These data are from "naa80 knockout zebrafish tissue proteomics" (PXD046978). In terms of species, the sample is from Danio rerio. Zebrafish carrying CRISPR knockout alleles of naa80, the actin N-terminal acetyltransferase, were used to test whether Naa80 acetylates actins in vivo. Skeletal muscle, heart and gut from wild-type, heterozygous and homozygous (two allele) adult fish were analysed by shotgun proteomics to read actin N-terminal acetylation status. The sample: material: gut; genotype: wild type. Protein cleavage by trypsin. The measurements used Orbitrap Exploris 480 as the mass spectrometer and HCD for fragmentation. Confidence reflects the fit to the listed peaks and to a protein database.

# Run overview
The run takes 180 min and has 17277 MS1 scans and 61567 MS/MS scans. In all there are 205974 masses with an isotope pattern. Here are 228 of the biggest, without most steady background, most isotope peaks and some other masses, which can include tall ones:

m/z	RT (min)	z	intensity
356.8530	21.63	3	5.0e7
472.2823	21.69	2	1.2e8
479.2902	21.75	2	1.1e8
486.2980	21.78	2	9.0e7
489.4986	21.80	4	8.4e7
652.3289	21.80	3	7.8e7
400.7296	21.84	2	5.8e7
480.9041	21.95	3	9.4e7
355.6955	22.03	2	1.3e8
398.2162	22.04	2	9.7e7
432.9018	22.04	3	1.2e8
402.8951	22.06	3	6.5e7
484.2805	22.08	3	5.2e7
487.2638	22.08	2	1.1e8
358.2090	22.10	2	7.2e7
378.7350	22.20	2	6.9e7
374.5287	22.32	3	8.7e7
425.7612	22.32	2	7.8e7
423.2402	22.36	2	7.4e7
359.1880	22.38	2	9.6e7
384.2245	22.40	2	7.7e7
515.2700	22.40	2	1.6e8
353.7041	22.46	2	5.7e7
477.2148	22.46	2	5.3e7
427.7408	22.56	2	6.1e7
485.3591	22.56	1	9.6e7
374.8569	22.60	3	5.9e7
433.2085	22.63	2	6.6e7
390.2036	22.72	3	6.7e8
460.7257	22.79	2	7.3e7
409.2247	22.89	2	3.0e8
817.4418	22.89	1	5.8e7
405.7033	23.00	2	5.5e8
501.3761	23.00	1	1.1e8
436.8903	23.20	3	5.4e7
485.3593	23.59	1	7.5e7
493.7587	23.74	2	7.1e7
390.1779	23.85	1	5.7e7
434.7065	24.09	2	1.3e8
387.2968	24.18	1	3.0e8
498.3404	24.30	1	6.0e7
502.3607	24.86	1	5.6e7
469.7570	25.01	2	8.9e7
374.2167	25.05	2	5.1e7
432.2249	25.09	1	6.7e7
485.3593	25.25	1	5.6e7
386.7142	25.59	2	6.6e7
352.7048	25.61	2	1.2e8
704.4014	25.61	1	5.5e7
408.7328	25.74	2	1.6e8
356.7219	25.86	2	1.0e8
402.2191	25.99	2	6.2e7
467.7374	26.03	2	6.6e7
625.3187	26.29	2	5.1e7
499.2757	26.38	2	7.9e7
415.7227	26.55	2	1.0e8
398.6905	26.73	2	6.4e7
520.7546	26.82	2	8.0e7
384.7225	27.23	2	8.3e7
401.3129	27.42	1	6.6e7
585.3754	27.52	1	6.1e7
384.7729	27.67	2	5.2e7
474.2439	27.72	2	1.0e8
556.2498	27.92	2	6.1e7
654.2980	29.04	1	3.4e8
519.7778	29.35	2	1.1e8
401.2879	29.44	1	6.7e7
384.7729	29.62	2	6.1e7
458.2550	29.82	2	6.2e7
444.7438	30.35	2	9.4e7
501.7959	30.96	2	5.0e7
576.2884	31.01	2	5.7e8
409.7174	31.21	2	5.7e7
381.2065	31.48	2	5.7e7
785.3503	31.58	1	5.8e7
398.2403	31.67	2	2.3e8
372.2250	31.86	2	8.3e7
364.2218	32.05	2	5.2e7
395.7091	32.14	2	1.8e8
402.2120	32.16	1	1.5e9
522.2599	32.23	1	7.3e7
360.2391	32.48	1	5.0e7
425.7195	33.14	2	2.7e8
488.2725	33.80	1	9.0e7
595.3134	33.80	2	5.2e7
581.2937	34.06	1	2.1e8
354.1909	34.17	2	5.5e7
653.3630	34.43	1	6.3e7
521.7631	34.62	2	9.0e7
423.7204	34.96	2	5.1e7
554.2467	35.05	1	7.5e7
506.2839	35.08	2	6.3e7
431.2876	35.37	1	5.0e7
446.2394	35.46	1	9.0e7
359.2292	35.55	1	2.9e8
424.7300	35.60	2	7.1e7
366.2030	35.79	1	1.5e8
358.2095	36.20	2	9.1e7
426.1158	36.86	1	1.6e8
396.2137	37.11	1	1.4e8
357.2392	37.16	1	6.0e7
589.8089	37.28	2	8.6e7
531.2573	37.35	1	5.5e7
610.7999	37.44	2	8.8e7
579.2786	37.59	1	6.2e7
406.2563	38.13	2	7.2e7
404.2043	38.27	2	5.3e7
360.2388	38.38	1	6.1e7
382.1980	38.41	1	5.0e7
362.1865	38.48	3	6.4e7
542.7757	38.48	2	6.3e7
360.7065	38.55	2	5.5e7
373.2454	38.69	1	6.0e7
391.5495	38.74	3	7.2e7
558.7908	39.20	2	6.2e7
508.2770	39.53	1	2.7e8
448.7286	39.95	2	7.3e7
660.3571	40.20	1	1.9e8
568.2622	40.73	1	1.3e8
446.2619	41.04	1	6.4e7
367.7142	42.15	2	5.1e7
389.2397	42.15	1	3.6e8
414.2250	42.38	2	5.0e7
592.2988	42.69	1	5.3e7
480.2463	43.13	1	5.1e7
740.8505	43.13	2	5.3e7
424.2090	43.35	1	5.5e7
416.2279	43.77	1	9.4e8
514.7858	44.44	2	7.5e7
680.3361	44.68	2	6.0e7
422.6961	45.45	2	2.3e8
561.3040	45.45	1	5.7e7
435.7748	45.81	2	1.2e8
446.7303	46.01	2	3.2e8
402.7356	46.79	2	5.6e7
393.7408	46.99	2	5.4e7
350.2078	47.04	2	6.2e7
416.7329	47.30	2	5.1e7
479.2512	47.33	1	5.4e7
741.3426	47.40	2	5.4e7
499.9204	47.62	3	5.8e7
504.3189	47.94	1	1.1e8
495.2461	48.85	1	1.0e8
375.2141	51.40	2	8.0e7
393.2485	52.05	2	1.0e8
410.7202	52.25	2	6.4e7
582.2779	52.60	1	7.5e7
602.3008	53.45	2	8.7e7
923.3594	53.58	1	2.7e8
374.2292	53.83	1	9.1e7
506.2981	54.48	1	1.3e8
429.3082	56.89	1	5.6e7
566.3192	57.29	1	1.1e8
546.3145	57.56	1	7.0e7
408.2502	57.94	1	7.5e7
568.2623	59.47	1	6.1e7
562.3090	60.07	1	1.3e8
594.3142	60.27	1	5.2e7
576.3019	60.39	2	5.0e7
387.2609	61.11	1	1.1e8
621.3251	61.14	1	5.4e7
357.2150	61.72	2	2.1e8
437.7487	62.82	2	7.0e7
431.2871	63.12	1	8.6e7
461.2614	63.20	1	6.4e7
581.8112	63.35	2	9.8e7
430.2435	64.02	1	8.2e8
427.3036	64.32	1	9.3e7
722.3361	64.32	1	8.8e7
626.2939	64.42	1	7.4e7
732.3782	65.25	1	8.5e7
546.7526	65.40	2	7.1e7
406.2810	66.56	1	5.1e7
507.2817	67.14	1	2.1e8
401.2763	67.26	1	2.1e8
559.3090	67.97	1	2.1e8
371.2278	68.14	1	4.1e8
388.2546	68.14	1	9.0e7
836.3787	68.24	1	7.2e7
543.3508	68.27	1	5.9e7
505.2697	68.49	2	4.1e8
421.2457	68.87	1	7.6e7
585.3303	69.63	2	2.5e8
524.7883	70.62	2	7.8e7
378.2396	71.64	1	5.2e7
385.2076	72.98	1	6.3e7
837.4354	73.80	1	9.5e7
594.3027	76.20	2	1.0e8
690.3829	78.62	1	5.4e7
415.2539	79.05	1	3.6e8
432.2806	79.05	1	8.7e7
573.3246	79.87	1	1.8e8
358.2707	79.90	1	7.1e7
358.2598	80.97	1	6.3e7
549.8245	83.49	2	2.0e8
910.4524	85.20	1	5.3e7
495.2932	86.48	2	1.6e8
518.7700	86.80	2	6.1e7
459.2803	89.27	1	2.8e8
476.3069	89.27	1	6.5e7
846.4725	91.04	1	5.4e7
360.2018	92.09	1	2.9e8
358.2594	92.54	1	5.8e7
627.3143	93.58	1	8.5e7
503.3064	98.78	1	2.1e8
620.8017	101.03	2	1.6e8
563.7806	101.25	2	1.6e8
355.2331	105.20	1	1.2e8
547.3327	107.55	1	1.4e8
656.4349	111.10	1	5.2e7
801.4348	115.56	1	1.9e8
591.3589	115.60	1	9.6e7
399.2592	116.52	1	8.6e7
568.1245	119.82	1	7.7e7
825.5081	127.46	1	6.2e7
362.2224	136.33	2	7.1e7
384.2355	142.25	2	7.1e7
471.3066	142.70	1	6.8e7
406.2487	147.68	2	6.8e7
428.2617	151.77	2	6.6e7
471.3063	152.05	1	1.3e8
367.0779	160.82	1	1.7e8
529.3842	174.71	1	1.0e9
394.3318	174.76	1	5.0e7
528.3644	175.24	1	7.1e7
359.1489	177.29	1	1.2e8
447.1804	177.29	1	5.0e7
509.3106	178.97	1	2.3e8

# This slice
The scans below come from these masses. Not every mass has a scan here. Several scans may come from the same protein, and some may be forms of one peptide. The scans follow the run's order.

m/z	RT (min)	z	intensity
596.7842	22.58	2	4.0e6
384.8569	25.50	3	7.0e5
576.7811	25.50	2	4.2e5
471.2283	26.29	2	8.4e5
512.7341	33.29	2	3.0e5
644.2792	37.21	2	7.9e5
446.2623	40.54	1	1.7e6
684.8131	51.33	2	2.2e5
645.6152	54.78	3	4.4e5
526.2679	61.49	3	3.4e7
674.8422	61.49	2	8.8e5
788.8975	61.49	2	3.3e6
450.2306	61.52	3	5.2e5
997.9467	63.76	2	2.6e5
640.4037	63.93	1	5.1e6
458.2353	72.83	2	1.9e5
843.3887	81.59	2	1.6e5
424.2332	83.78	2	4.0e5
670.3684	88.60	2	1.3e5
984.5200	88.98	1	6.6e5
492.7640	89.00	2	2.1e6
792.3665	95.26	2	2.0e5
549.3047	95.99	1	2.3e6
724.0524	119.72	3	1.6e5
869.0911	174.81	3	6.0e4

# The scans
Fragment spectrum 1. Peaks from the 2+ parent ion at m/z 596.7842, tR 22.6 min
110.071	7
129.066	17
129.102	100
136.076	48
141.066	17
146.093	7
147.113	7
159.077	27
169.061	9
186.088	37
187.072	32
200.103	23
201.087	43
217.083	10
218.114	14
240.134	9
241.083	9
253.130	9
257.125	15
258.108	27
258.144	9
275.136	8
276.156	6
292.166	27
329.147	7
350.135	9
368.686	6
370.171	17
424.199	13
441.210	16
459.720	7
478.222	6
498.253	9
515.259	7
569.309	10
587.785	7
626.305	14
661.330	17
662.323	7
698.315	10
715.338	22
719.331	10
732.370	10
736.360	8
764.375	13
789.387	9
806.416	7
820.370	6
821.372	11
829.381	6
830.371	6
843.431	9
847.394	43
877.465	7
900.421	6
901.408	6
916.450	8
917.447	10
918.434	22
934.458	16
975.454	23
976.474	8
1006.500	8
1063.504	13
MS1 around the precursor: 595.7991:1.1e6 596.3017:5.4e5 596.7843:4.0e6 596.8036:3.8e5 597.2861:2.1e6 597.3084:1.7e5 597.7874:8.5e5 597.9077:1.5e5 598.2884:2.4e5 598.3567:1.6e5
Marked peaks: 218.114 y2+ | 275.136 y3+ | 715.338 y8+ | 843.431 y9+ | 1006.500 y10+ | 187.072 b2+ | 350.135 b3+ | 719.331 b7+ | 847.394 b8+ | 424.199 b8++ | 918.434 b9+ | 459.720 b9++ | 975.454 b10+ | 200.103 y2-H2O+ | 201.087 y2-NH3+ | 257.125 y3-H2O+ | 258.108 y3-NH3+ | 329.147 y4-NH3+ | 698.315 y8-NH3+ | 169.061 b2-H2O+ | 829.381 b8-H2O+ | 830.371 b8-NH3+ | 900.421 b9-H2O+ | 901.408 b9-NH3+ | 159.077 a2+ | 129.066 internal AG | 186.088 internal GQ | 292.166 internal YK | 370.171 internal PSGQ | 441.210 internal PSGQA | 136.076 imm Y
Sequences that fit:
1) GEYKPSGQAGQA | firm, 99%

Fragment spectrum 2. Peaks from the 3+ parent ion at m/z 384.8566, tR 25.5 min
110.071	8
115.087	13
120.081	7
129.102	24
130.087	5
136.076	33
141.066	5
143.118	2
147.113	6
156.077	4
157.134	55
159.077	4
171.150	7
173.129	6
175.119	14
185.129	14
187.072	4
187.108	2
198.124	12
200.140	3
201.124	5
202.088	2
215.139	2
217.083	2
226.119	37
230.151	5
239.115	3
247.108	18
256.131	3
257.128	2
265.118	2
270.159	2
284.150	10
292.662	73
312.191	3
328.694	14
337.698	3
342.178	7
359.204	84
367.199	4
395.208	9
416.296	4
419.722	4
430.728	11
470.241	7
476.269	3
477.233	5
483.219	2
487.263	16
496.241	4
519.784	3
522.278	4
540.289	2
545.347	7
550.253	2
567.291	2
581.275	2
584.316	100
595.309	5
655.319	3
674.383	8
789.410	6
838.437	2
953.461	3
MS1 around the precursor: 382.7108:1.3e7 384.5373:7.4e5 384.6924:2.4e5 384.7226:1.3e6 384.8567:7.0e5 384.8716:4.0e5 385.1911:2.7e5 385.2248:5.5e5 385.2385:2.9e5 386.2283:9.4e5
Marked peaks: 147.113 y1+ | 416.296 y3+ | 545.347 y4+ | 674.383 y5+ | 337.698 y5++ | 789.410 y6+ | 395.208 y6++ | 430.728 y7++ | 129.102 y1-H2O+ | 130.087 y1-NH3+ | 200.140 y3-NH3++ | 328.694 y5-H2O++ | 265.118 a2+ | 136.076 imm Y
Sequences that fit:
1) EYADEELRK | firm, 99%

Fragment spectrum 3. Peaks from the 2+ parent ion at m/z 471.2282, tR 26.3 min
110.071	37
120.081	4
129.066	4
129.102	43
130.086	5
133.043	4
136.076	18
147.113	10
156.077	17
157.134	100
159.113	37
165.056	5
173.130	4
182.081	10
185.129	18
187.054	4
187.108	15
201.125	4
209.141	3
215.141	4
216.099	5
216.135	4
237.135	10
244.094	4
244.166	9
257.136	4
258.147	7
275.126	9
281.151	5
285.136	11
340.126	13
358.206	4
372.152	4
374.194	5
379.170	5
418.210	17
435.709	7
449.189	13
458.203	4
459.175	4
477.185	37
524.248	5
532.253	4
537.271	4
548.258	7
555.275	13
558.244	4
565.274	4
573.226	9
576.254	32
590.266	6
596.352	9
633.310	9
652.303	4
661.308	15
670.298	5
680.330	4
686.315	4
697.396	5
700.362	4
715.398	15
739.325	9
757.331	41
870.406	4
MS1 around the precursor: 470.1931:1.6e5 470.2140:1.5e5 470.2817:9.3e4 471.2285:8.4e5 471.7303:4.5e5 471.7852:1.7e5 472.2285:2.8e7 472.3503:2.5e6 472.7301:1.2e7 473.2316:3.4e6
Marked peaks: 182.081 y1+ | 281.151 y2+ | 418.210 y3+ | 555.275 y4+ | 670.298 y5+ | 757.331 y6+ | 379.170 y6++ | 870.406 y7+ | 435.709 y7++ | 185.129 b2+ | 524.248 b5+ | 661.308 b6+ | 739.325 y6-H2O+ | 157.134 a2+ | 244.166 a3+ | 633.310 a6+ | 173.130 internal LS-CO | 201.125 internal LS | 209.141 internal HV-CO | 237.135 internal HV | 275.126 internal HH | 340.126 internal SDH | 374.194 internal HHV | 477.185 internal SDHH | 110.071 imm H | 136.076 imm Y
Sequences that fit:
1) ALSDHHVY | firm, 99%

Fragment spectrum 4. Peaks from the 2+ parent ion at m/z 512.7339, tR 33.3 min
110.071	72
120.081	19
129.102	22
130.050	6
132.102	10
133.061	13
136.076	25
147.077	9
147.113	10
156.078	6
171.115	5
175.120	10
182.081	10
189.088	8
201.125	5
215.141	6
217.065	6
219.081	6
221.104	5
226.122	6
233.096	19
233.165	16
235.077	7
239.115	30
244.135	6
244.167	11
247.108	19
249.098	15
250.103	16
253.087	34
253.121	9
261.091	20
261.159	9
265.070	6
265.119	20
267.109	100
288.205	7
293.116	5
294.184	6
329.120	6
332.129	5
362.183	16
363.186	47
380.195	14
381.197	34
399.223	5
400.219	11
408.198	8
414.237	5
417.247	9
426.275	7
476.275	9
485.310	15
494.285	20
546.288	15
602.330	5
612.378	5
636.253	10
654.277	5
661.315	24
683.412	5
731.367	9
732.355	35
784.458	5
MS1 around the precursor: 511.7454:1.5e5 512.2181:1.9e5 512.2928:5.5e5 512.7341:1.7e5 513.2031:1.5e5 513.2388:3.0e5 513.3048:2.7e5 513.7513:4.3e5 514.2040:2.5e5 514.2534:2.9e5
Relative to scan 2, the neutral mass is about 128.09 Da lighter. Moved by the same mass: scan 2's y3+ to 288.205 (y2+ here), y4+ to 417.247 (y3+ here), y5+ to 546.288 (y4+ here), y6+ to 661.315 (y5+ here).
Marked peaks: 175.120 y1+ | 288.205 y2+ | 417.247 y3+ | 546.288 y4+ | 661.315 y5+ | 732.355 y6+ | 293.116 b2+ | 400.219 y3-NH3+ | 265.119 a2+ | 136.076 imm Y
Sequences that fit:
1) EYADEELR | firm, 99%

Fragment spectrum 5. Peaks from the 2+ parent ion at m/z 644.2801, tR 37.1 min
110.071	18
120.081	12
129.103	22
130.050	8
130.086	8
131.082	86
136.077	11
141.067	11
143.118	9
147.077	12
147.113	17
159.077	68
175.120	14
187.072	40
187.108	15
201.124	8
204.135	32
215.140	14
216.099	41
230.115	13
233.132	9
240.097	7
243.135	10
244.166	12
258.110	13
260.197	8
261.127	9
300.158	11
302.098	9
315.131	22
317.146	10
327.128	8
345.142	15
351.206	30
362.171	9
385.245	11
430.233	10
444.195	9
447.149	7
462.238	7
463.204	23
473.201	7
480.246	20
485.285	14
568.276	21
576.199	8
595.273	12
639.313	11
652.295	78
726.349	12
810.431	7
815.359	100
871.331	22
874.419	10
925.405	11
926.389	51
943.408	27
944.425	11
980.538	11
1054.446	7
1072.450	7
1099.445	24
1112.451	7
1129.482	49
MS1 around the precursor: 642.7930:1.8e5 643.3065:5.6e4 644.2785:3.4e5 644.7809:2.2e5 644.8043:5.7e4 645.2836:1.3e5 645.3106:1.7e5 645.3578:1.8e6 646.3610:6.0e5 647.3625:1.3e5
Marked peaks: 147.113 y1+ | 204.135 y2+ | 351.206 y3+ | 480.246 y4+ | 595.273 y5+ | 652.295 y6+ | 815.359 y7+ | 1129.482 y10+ | 159.077 b2+ | 216.099 b3+ | 345.142 b4+ | 473.201 b5+ | 129.103 y1-H2O+ | 130.086 y1-NH3+ | 187.108 y2-NH3+ | 462.238 y4-H2O+ | 925.405 y8-H2O+ | 926.389 y8-NH3+ | 463.204 y8-H2O++ | 1054.446 y9-H2O+ | 1112.451 y10-NH3+ | 141.067 b2-H2O+ | 327.128 b4-H2O+ | 131.082 a2+ | 317.146 a4+ | 187.072 internal GE | 230.115 internal EQ-CO | 240.097 internal EQ-H2O | 258.110 internal EQ | 302.098 internal GDE | 315.131 internal GEQ | 120.081 imm F | 136.077 imm Y
Sequences that fit:
1) SAGEQYGDEFGK | firm, 99%

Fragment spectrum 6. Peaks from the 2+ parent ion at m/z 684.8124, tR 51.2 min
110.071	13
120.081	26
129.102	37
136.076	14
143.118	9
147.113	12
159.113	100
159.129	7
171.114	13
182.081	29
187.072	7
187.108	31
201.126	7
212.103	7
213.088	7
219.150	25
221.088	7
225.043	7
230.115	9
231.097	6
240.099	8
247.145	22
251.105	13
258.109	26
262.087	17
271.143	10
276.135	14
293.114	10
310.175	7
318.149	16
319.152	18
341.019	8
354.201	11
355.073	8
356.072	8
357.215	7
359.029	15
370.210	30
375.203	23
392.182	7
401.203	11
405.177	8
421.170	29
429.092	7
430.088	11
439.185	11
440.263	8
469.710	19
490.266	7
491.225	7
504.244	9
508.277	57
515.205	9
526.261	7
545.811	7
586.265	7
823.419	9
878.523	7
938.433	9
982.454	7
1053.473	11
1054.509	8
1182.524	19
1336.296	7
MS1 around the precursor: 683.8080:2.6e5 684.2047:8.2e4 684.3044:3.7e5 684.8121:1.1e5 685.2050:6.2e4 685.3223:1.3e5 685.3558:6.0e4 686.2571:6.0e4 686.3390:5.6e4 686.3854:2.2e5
Marked peaks: 147.113 y1+ | 310.175 y2+ | 508.277 y4+ | 823.419 y7+ | 1053.473 y9+ | 1182.524 y10+ | 187.108 b2+ | 129.102 y1-H2O+ | 490.266 y4-H2O+ | 159.113 a2+ | 136.076 imm Y
Sequences that fit:
1) SVEDDDSLPTYK | firm, 99%

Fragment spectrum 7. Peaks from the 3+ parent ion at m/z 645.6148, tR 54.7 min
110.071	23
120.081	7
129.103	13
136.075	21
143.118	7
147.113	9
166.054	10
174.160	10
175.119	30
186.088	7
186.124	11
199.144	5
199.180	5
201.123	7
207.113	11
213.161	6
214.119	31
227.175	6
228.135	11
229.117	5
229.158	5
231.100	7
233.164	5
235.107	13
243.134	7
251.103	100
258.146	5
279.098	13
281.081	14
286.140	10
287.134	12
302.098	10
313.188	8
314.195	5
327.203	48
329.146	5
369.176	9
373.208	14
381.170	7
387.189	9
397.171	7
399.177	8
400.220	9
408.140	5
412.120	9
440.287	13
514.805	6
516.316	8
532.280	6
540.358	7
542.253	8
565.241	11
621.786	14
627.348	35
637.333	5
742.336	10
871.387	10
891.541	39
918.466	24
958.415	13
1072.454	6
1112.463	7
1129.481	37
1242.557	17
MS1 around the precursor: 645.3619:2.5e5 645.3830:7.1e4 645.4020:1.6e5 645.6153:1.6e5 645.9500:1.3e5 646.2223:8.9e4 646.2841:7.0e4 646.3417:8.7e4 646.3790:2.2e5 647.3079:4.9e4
Marked peaks: 147.113 y1+ | 542.253 y4+ | 742.336 y6+ | 871.387 y7+ | 958.415 y8+ | 1072.454 y9+ | 1129.481 y10+ | 565.241 y10++ | 1242.557 y11+ | 621.786 y11++ | 279.098 b2+ | 408.140 b3+ | 129.103 y1-H2O+ | 258.146 y2-H2O+ | 387.189 y3-H2O+ | 251.103 a2+ | 286.140 internal DGI | 302.098 internal EDG | 110.071 imm H | 136.075 imm Y
Sequences that fit:
1) N[+0.9840]YEDGILGNSEAEHEEK | good, 95%

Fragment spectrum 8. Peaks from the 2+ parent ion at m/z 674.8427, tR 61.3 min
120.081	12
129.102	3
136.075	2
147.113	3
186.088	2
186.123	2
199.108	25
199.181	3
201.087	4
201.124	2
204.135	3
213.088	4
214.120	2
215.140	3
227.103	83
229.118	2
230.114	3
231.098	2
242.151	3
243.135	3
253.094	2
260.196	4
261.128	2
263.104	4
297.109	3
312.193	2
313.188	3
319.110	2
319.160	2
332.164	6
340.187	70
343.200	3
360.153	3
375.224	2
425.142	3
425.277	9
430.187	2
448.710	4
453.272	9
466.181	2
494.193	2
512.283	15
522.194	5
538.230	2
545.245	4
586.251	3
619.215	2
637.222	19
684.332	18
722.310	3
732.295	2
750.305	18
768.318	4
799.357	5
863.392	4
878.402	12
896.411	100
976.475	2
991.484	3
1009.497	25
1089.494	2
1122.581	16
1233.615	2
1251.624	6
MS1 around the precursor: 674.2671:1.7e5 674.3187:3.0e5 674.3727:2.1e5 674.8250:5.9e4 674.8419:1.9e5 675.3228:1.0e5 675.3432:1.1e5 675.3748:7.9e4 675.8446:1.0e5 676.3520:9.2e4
Marked peaks: 147.113 y1+ | 260.196 y2+ | 375.224 y3+ | 512.283 y4+ | 684.332 y6+ | 799.357 y7+ | 896.411 y8+ | 448.710 y8++ | 1009.497 y9+ | 1122.581 y10+ | 1251.624 y11+ | 227.103 b2+ | 340.187 b3+ | 453.272 b4+ | 1089.494 b10+ | 545.245 b10++ | 129.102 y1-H2O+ | 878.402 y8-H2O+ | 991.484 y9-H2O+ | 1233.615 y11-H2O+ | 199.108 a2+ | 312.193 a3+ | 425.277 a4+ | 201.124 internal DL-CO | 213.088 internal PD | 215.140 internal EI-CO | 229.118 internal DL | 243.135 internal EI | 253.094 internal DH | 425.142 internal DGDH | 522.194 internal PDGDH | 637.222 internal PDGDHD
Sequences that fit:
1) PEILPDGDHDLK | firm, 99%

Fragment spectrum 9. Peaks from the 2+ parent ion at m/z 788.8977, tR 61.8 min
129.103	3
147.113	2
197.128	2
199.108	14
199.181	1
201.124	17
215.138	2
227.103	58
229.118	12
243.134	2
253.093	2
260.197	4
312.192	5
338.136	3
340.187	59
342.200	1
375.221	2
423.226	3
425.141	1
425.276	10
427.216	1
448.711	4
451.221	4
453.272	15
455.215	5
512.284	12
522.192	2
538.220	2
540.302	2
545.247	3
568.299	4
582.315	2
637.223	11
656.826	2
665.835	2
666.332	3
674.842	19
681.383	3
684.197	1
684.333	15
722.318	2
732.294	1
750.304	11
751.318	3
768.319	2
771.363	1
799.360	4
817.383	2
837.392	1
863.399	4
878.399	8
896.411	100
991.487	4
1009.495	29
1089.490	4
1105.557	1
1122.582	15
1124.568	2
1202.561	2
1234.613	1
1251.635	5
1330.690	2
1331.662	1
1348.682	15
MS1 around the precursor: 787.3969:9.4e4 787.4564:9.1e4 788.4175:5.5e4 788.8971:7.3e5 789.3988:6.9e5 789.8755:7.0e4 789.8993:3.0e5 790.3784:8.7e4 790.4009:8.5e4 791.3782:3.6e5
Compared with scan 8, the neutral mass is about 228.11 Da heavier. The two peak together, so the shorter may have broken off the longer in the ion source. Shared peaks include that scan's y4+, y6+, y7+, y8+, y8++, y9+, y10+ and y11+. Moved by the same mass: scan 8's b2+ to 455.215 (b4+ here), b3+ to 568.299 (b5+ here), b4+ to 681.383 (b6+ here).
Marked peaks: 147.113 y1+ | 260.197 y2+ | 375.221 y3+ | 512.284 y4+ | 684.333 y6+ | 799.360 y7+ | 896.411 y8+ | 448.711 y8++ | 1009.495 y9+ | 1122.582 y10+ | 1251.635 y11+ | 1348.682 y12+ | 674.842 y12++ | 229.118 b2+ | 455.215 b4+ | 568.299 b5+ | 681.383 b6+ | 1202.561 b11+ | 129.103 y1-H2O+ | 878.399 y8-H2O+ | 991.487 y9-H2O+ | 1105.557 y10-NH3+ | 1331.662 y12-NH3+ | 665.835 y12-H2O++ | 201.124 a2+ | 540.302 a5+ | 199.108 internal EP-CO | 215.138 internal EI-CO | 227.103 internal EP | 243.134 internal EI | 253.093 internal DH | 340.187 internal PEI | 425.141 internal DGDH | 453.272 internal PEIL | 522.192 internal PDGDH | 637.223 internal PDGDHD | 666.332 y12-H2O++ iso1
Sequences that fit:
1) VEPEILPDGDHDLK | firm, 99%

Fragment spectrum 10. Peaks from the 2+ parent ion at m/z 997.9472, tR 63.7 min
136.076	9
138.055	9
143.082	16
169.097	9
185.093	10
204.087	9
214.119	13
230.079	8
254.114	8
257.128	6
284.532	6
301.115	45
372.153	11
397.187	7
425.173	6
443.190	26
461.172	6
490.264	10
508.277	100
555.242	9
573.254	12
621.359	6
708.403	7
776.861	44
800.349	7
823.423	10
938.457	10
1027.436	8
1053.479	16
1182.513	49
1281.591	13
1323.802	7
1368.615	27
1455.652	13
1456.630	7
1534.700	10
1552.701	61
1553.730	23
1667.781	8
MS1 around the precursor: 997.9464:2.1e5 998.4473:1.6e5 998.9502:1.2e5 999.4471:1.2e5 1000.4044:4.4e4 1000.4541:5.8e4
Against scan 6, the neutral mass is about 626.27 Da heavier. Recurring here: scan 6's y4+, y7+, y9+ and y10+.
Marked peaks: 508.277 y4+ | 621.359 y5+ | 708.403 y6+ | 823.423 y7+ | 938.457 y8+ | 1053.479 y9+ | 1182.513 y10+ | 1281.591 y11+ | 1368.615 y12+ | 1455.652 y13+ | 1552.701 y14+ | 776.861 y14++ | 143.082 b2+ | 214.119 b3+ | 443.190 b6+ | 490.264 y4-H2O+ | 1534.700 y14-H2O+ | 425.173 b6-H2O+ | 185.093 internal PS | 230.079 internal GGD | 301.115 internal AGGD | 136.076 imm Y
Sequences that fit:
1) AAAGGDPSSVEDDDSLPTYK | firm, 99%

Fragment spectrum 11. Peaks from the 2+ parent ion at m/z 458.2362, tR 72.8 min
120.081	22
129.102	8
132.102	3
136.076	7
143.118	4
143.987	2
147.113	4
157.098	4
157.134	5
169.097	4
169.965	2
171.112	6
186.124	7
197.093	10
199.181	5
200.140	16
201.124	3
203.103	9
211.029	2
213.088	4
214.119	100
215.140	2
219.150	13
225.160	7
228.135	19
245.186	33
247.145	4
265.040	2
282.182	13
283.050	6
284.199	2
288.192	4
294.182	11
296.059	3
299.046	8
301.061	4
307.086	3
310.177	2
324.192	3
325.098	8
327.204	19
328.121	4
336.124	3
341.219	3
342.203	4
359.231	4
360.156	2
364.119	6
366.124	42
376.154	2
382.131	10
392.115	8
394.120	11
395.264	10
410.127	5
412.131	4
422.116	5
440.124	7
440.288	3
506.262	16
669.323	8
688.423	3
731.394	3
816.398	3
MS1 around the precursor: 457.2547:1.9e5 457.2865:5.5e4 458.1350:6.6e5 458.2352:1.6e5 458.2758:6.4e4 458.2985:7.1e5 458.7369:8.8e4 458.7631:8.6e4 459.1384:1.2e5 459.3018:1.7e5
Marked peaks: 147.113 y1+ | 294.182 y2+ | 506.262 y4+ | 669.323 y5+ | 816.398 y6+ | 247.145 b2+ | 129.102 y1-H2O+ | 219.150 a2+ | 120.081 imm F | 136.076 imm Y
Sequences that fit:
1) VFYPDFK | good, 85%

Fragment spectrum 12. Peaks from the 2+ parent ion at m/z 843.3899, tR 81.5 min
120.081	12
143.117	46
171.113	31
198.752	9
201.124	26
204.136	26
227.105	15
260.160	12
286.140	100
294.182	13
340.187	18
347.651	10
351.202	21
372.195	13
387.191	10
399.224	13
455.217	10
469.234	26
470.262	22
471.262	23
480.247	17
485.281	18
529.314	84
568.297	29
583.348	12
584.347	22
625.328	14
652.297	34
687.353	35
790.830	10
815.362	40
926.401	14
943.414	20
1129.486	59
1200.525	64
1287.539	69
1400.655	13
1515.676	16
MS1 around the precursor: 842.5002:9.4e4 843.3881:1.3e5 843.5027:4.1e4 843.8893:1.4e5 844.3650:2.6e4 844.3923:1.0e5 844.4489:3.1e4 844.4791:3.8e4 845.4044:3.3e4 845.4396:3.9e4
Compared with scan 5, this peptide measures about 398.22 Da heavier. The peaks in common include that scan's y2+, y3+, y4+, y6+, y7+ and y10+.
Marked peaks: 204.136 y2+ | 351.202 y3+ | 480.247 y4+ | 652.297 y6+ | 815.362 y7+ | 943.414 y8+ | 1129.486 y10+ | 1200.525 y11+ | 1287.539 y12+ | 1400.655 y13+ | 1515.676 y14+ | 171.113 b2+ | 286.140 b3+ | 399.224 b4+ | 926.401 y8-NH3+ | 143.117 a2+ | 201.124 internal LS | 387.191 internal DLSA | 120.081 imm F
Sequences that fit:
1) AVDLSAGEQYGDEFGK | firm, 99%

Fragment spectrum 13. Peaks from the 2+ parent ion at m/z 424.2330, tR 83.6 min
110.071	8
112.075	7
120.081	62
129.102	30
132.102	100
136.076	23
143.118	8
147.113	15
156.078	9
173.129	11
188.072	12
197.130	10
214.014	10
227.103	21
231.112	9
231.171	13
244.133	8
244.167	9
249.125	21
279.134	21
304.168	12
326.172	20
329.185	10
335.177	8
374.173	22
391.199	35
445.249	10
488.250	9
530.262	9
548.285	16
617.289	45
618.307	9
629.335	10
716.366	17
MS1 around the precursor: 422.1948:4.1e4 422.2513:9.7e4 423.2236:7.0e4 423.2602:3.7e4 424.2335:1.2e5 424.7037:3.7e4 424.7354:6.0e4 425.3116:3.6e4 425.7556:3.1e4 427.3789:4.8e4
Marked peaks: 132.102 y1+ | 231.171 y2+ | 244.133 b2+ | 391.199 b3+ | 488.250 b4+ | 617.289 b5+ | 716.366 b6+ | 227.103 b2-NH3+ | 374.173 b3-NH3+ | 326.172 internal PEV | 120.081 imm F
Sequences that fit:
1) DKFPEVI | good, 95%

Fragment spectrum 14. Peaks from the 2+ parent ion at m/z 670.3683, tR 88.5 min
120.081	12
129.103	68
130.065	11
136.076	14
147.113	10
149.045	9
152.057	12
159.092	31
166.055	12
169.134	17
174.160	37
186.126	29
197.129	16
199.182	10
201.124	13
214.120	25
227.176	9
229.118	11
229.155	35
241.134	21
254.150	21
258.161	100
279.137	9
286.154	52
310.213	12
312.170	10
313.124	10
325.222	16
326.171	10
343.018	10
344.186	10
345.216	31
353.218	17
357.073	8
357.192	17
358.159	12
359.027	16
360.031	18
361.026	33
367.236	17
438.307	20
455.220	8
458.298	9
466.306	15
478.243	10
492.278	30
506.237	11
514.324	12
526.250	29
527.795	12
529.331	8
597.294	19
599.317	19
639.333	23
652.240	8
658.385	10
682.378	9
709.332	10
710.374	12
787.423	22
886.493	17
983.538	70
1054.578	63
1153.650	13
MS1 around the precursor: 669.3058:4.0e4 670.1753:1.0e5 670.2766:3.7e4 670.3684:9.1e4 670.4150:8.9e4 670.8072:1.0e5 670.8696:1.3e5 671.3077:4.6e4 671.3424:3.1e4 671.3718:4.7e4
Marked peaks: 147.113 y1+ | 345.216 y3+ | 458.298 y4+ | 529.331 y5+ | 658.385 y6+ | 787.423 y7+ | 886.493 y8+ | 983.538 y9+ | 492.278 y9++ | 1054.578 y10+ | 527.795 y10++ | 1153.650 y11+ | 286.154 b2+ | 357.192 b3+ | 129.103 y1-H2O+ | 258.161 a2+ | 326.171 internal PVE | 358.159 internal VEE | 367.236 internal VAPV | 526.250 internal PVEEA | 639.333 internal PVEEAL | 159.092 imm W
Sequences that fit:
1) WVAPVEEALPTK | firm, 99%

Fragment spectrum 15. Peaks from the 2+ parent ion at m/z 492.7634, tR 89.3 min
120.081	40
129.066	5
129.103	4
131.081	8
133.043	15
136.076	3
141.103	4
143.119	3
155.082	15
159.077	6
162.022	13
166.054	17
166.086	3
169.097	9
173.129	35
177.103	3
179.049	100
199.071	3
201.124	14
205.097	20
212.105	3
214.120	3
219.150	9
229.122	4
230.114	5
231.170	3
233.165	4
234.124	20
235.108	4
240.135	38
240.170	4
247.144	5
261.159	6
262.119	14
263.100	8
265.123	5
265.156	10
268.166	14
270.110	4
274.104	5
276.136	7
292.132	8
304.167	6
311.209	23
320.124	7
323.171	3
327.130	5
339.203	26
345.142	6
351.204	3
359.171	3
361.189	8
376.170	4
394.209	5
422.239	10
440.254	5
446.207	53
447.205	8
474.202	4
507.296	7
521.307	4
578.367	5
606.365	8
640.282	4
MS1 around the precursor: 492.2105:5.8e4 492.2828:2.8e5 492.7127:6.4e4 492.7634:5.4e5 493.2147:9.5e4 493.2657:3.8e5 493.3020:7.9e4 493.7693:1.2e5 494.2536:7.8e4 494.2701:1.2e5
Marked peaks: 179.049 y1+ | 292.132 y2+ | 446.207 y4+ | 201.124 b2+ | 440.254 b5+ | 351.204 b4-H2O+ | 422.239 b5-H2O+ | 521.307 b6-H2O+ | 173.129 a2+ | 240.135 internal PAA | 268.166 internal VPA | 339.203 internal VPAA | 133.043 imm C(cam)
Sequences that fit:
1) TVPAAVPGIC[+57.0215] | firm, 99%

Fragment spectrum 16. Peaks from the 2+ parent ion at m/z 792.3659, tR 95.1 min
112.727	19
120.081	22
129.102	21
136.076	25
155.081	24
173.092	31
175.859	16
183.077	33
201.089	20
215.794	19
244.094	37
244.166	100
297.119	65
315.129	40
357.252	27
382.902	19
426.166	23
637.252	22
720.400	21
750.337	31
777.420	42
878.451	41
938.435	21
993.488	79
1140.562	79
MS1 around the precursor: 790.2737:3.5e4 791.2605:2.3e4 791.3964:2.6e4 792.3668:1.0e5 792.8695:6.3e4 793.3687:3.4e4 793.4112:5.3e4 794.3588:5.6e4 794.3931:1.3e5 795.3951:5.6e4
Marked peaks: 244.166 y2+ | 357.252 y3+ | 720.400 y6+ | 777.420 y7+ | 878.451 y8+ | 993.488 y9+ | 1140.562 y10+ | 201.089 b2+ | 315.129 b3+ | 129.102 y1-H2O+ | 183.077 b2-H2O+ | 297.119 b3-H2O+ | 426.166 b4-H2O+ | 173.092 a2+ | 244.094 internal NE | 120.081 imm F
Sequences that fit:
1) EANEFDTGFTDIPK | firm, 99%

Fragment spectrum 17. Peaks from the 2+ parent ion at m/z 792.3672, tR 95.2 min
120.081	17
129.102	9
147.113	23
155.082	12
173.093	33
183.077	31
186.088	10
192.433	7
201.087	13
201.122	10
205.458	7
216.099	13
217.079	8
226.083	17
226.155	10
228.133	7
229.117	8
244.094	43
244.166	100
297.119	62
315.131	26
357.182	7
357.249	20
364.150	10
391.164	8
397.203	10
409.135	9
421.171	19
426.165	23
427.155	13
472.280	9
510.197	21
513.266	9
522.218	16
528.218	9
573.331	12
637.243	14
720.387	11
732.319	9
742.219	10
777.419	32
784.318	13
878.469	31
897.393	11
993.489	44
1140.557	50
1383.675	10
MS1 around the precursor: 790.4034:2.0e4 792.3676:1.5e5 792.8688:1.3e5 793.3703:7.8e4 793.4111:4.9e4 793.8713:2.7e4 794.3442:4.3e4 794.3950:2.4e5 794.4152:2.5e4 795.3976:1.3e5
Same precursor as scan 16 and at about the same time. The peaks in common include that scan's b3+, y2+, y3+, y6+, y7+, y8+, y9+ and y10+.
Marked peaks: 147.113 y1+ | 244.166 y2+ | 357.249 y3+ | 472.280 y4+ | 573.331 y5+ | 720.387 y6+ | 777.419 y7+ | 878.469 y8+ | 993.489 y9+ | 1140.557 y10+ | 201.087 b2+ | 315.131 b3+ | 129.102 y1-H2O+ | 226.155 y2-H2O+ | 183.077 b2-H2O+ | 297.119 b3-H2O+ | 426.165 b4-H2O+ | 173.093 a2+ | 186.088 internal AN | 201.122 internal DI-CO | 216.099 internal NE-CO | 226.083 internal NE-H2O | 229.117 internal DI | 244.094 internal NE | 364.150 internal FDT | 391.164 internal NEF | 421.171 internal FDTG | 120.081 imm F
Sequences that fit:
1) EANEFDTGFTDIPK | firm, 99%

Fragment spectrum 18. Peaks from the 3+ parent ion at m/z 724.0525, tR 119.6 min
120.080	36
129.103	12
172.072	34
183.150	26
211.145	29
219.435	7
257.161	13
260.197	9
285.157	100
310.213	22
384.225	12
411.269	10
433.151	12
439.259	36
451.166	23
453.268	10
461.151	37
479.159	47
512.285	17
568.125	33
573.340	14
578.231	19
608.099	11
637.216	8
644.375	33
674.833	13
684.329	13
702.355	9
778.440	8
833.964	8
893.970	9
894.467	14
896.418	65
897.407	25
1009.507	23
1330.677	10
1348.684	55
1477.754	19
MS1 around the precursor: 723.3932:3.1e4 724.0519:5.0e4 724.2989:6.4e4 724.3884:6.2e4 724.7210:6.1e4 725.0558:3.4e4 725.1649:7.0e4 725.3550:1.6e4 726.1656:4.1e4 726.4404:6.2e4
Relative to scan 9, the neutral mass is about 593.35 Da heavier. Recurring here: that scan's y2+, y4+, y6+, y8+, y9+, y12+ and y12++.
Marked peaks: 260.197 y2+ | 512.285 y4+ | 684.329 y6+ | 896.418 y8+ | 1009.507 y9+ | 1348.684 y12+ | 674.833 y12++ | 893.970 y16++ | 172.072 b2+ | 285.157 b3+ | 384.225 b4+ | 129.103 y1-H2O+ | 1330.677 y12-H2O+ | 257.161 a3+ | 183.150 internal PI-CO | 211.145 internal PI | 310.213 internal LVP | 439.259 internal PIVE | 894.467 y16++ iso1
Sequences that fit:
1) NGLVPIVEPEILPDGDHDLK | good, 90%

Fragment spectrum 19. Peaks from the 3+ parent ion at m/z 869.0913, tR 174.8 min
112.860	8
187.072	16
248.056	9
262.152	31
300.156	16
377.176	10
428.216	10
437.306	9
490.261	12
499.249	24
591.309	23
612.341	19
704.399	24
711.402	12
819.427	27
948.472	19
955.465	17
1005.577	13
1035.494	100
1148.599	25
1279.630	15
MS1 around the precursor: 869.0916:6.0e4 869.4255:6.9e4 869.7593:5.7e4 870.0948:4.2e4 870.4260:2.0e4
Marked peaks: 262.152 y2+ | 377.176 y3+ | 490.261 y4+ | 591.309 y5+ | 704.399 y6+ | 819.427 y7+ | 948.472 y8+ | 1035.494 y9+ | 1148.599 y10+ | 1279.630 y11+ | 187.072 b2+ | 300.156 b3+ | 428.216 b4+ | 499.249 b5+ | 612.341 b6+ | 711.402 b7+ | 955.465 b9+
Sequences that fit:
1) DAIQAIVDELEEMISEDITLDSR | firm, 99%

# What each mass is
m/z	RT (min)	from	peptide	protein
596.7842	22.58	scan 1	GEYKPSGQAGQA	aldob
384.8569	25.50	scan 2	EYADEELRK	mhc1zja
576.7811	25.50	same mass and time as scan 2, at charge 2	EYADEELRK	mhc1zja
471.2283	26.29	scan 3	ALSDHHVY	aldob (or a close relative)
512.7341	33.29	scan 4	EYADEELR	mhc1zja
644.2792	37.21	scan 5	SAGEQYGDEFGK	gstt1a
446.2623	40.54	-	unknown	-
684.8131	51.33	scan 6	SVEDDDSLPTYK	hdlbpa
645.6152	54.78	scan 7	N[+0.9840]YEDGILGNSEAEHEEK	parp4
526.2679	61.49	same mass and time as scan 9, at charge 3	VEPEILPDGDHDLK	aldob
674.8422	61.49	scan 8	PEILPDGDHDLK	aldob
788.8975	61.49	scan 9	VEPEILPDGDHDLK	aldob
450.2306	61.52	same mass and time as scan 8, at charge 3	PEILPDGDHDLK	aldob
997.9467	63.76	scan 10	AAAGGDPSSVEDDDSLPTYK	hdlbpa
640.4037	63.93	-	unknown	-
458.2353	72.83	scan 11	VFYPDFK	parp4
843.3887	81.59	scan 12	AVDLSAGEQYGDEFGK	gstt1a
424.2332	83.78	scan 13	DKFPEVI	hdlbpa
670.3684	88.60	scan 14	WVAPVEEALPTK	mhc1zja
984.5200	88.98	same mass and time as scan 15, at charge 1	TVPAAVPGIC[+57.0215]	aldob
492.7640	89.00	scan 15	TVPAAVPGIC[+57.0215]	aldob
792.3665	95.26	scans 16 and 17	EANEFDTGFTDIPK	parp4
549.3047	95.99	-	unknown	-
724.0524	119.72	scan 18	NGLVPIVEPEILPDGDHDLK	aldob
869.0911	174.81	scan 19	DAIQAIVDELEEMISEDITLDSR	hdlbpa

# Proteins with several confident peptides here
- Scans 1, 3, 8, 9, 15 and 18: 6 peptides of Fructose-bisphosphate aldolase B (aldob, Q8JH71). These scans cover residues 181-200, 216-223, 260-269 and 341-352 of its 364 residues. 1 of the peptides could also come from a close relative.
- Scans 2, 4 and 14: 3 peptides of LOC571647 protein (mhc1zja, A7MBX5). These scans cover residues 162-173 and 203-211 of its 383 residues.
- Scans 5 and 12: 2 peptides of glutathione transferase (gstt1a, E7EZ94). These scans cover residues 32-47 of its 242 residues.
- Scans 6, 10, 13 and 19: 4 peptides of Vigilin (hdlbpa, A0A8M2BDG6). These scans cover residues 26-45, 538-544 and 1112-1134 of its 1272 residues.
- Scans 7, 11, 16 and 17: 3 peptides of Poly [ADP-ribose] polymerase (parp4, A0A8M6Z886). These scans cover residues 859-865, 1140-1156 and 1187-1200 of its 1795 residues.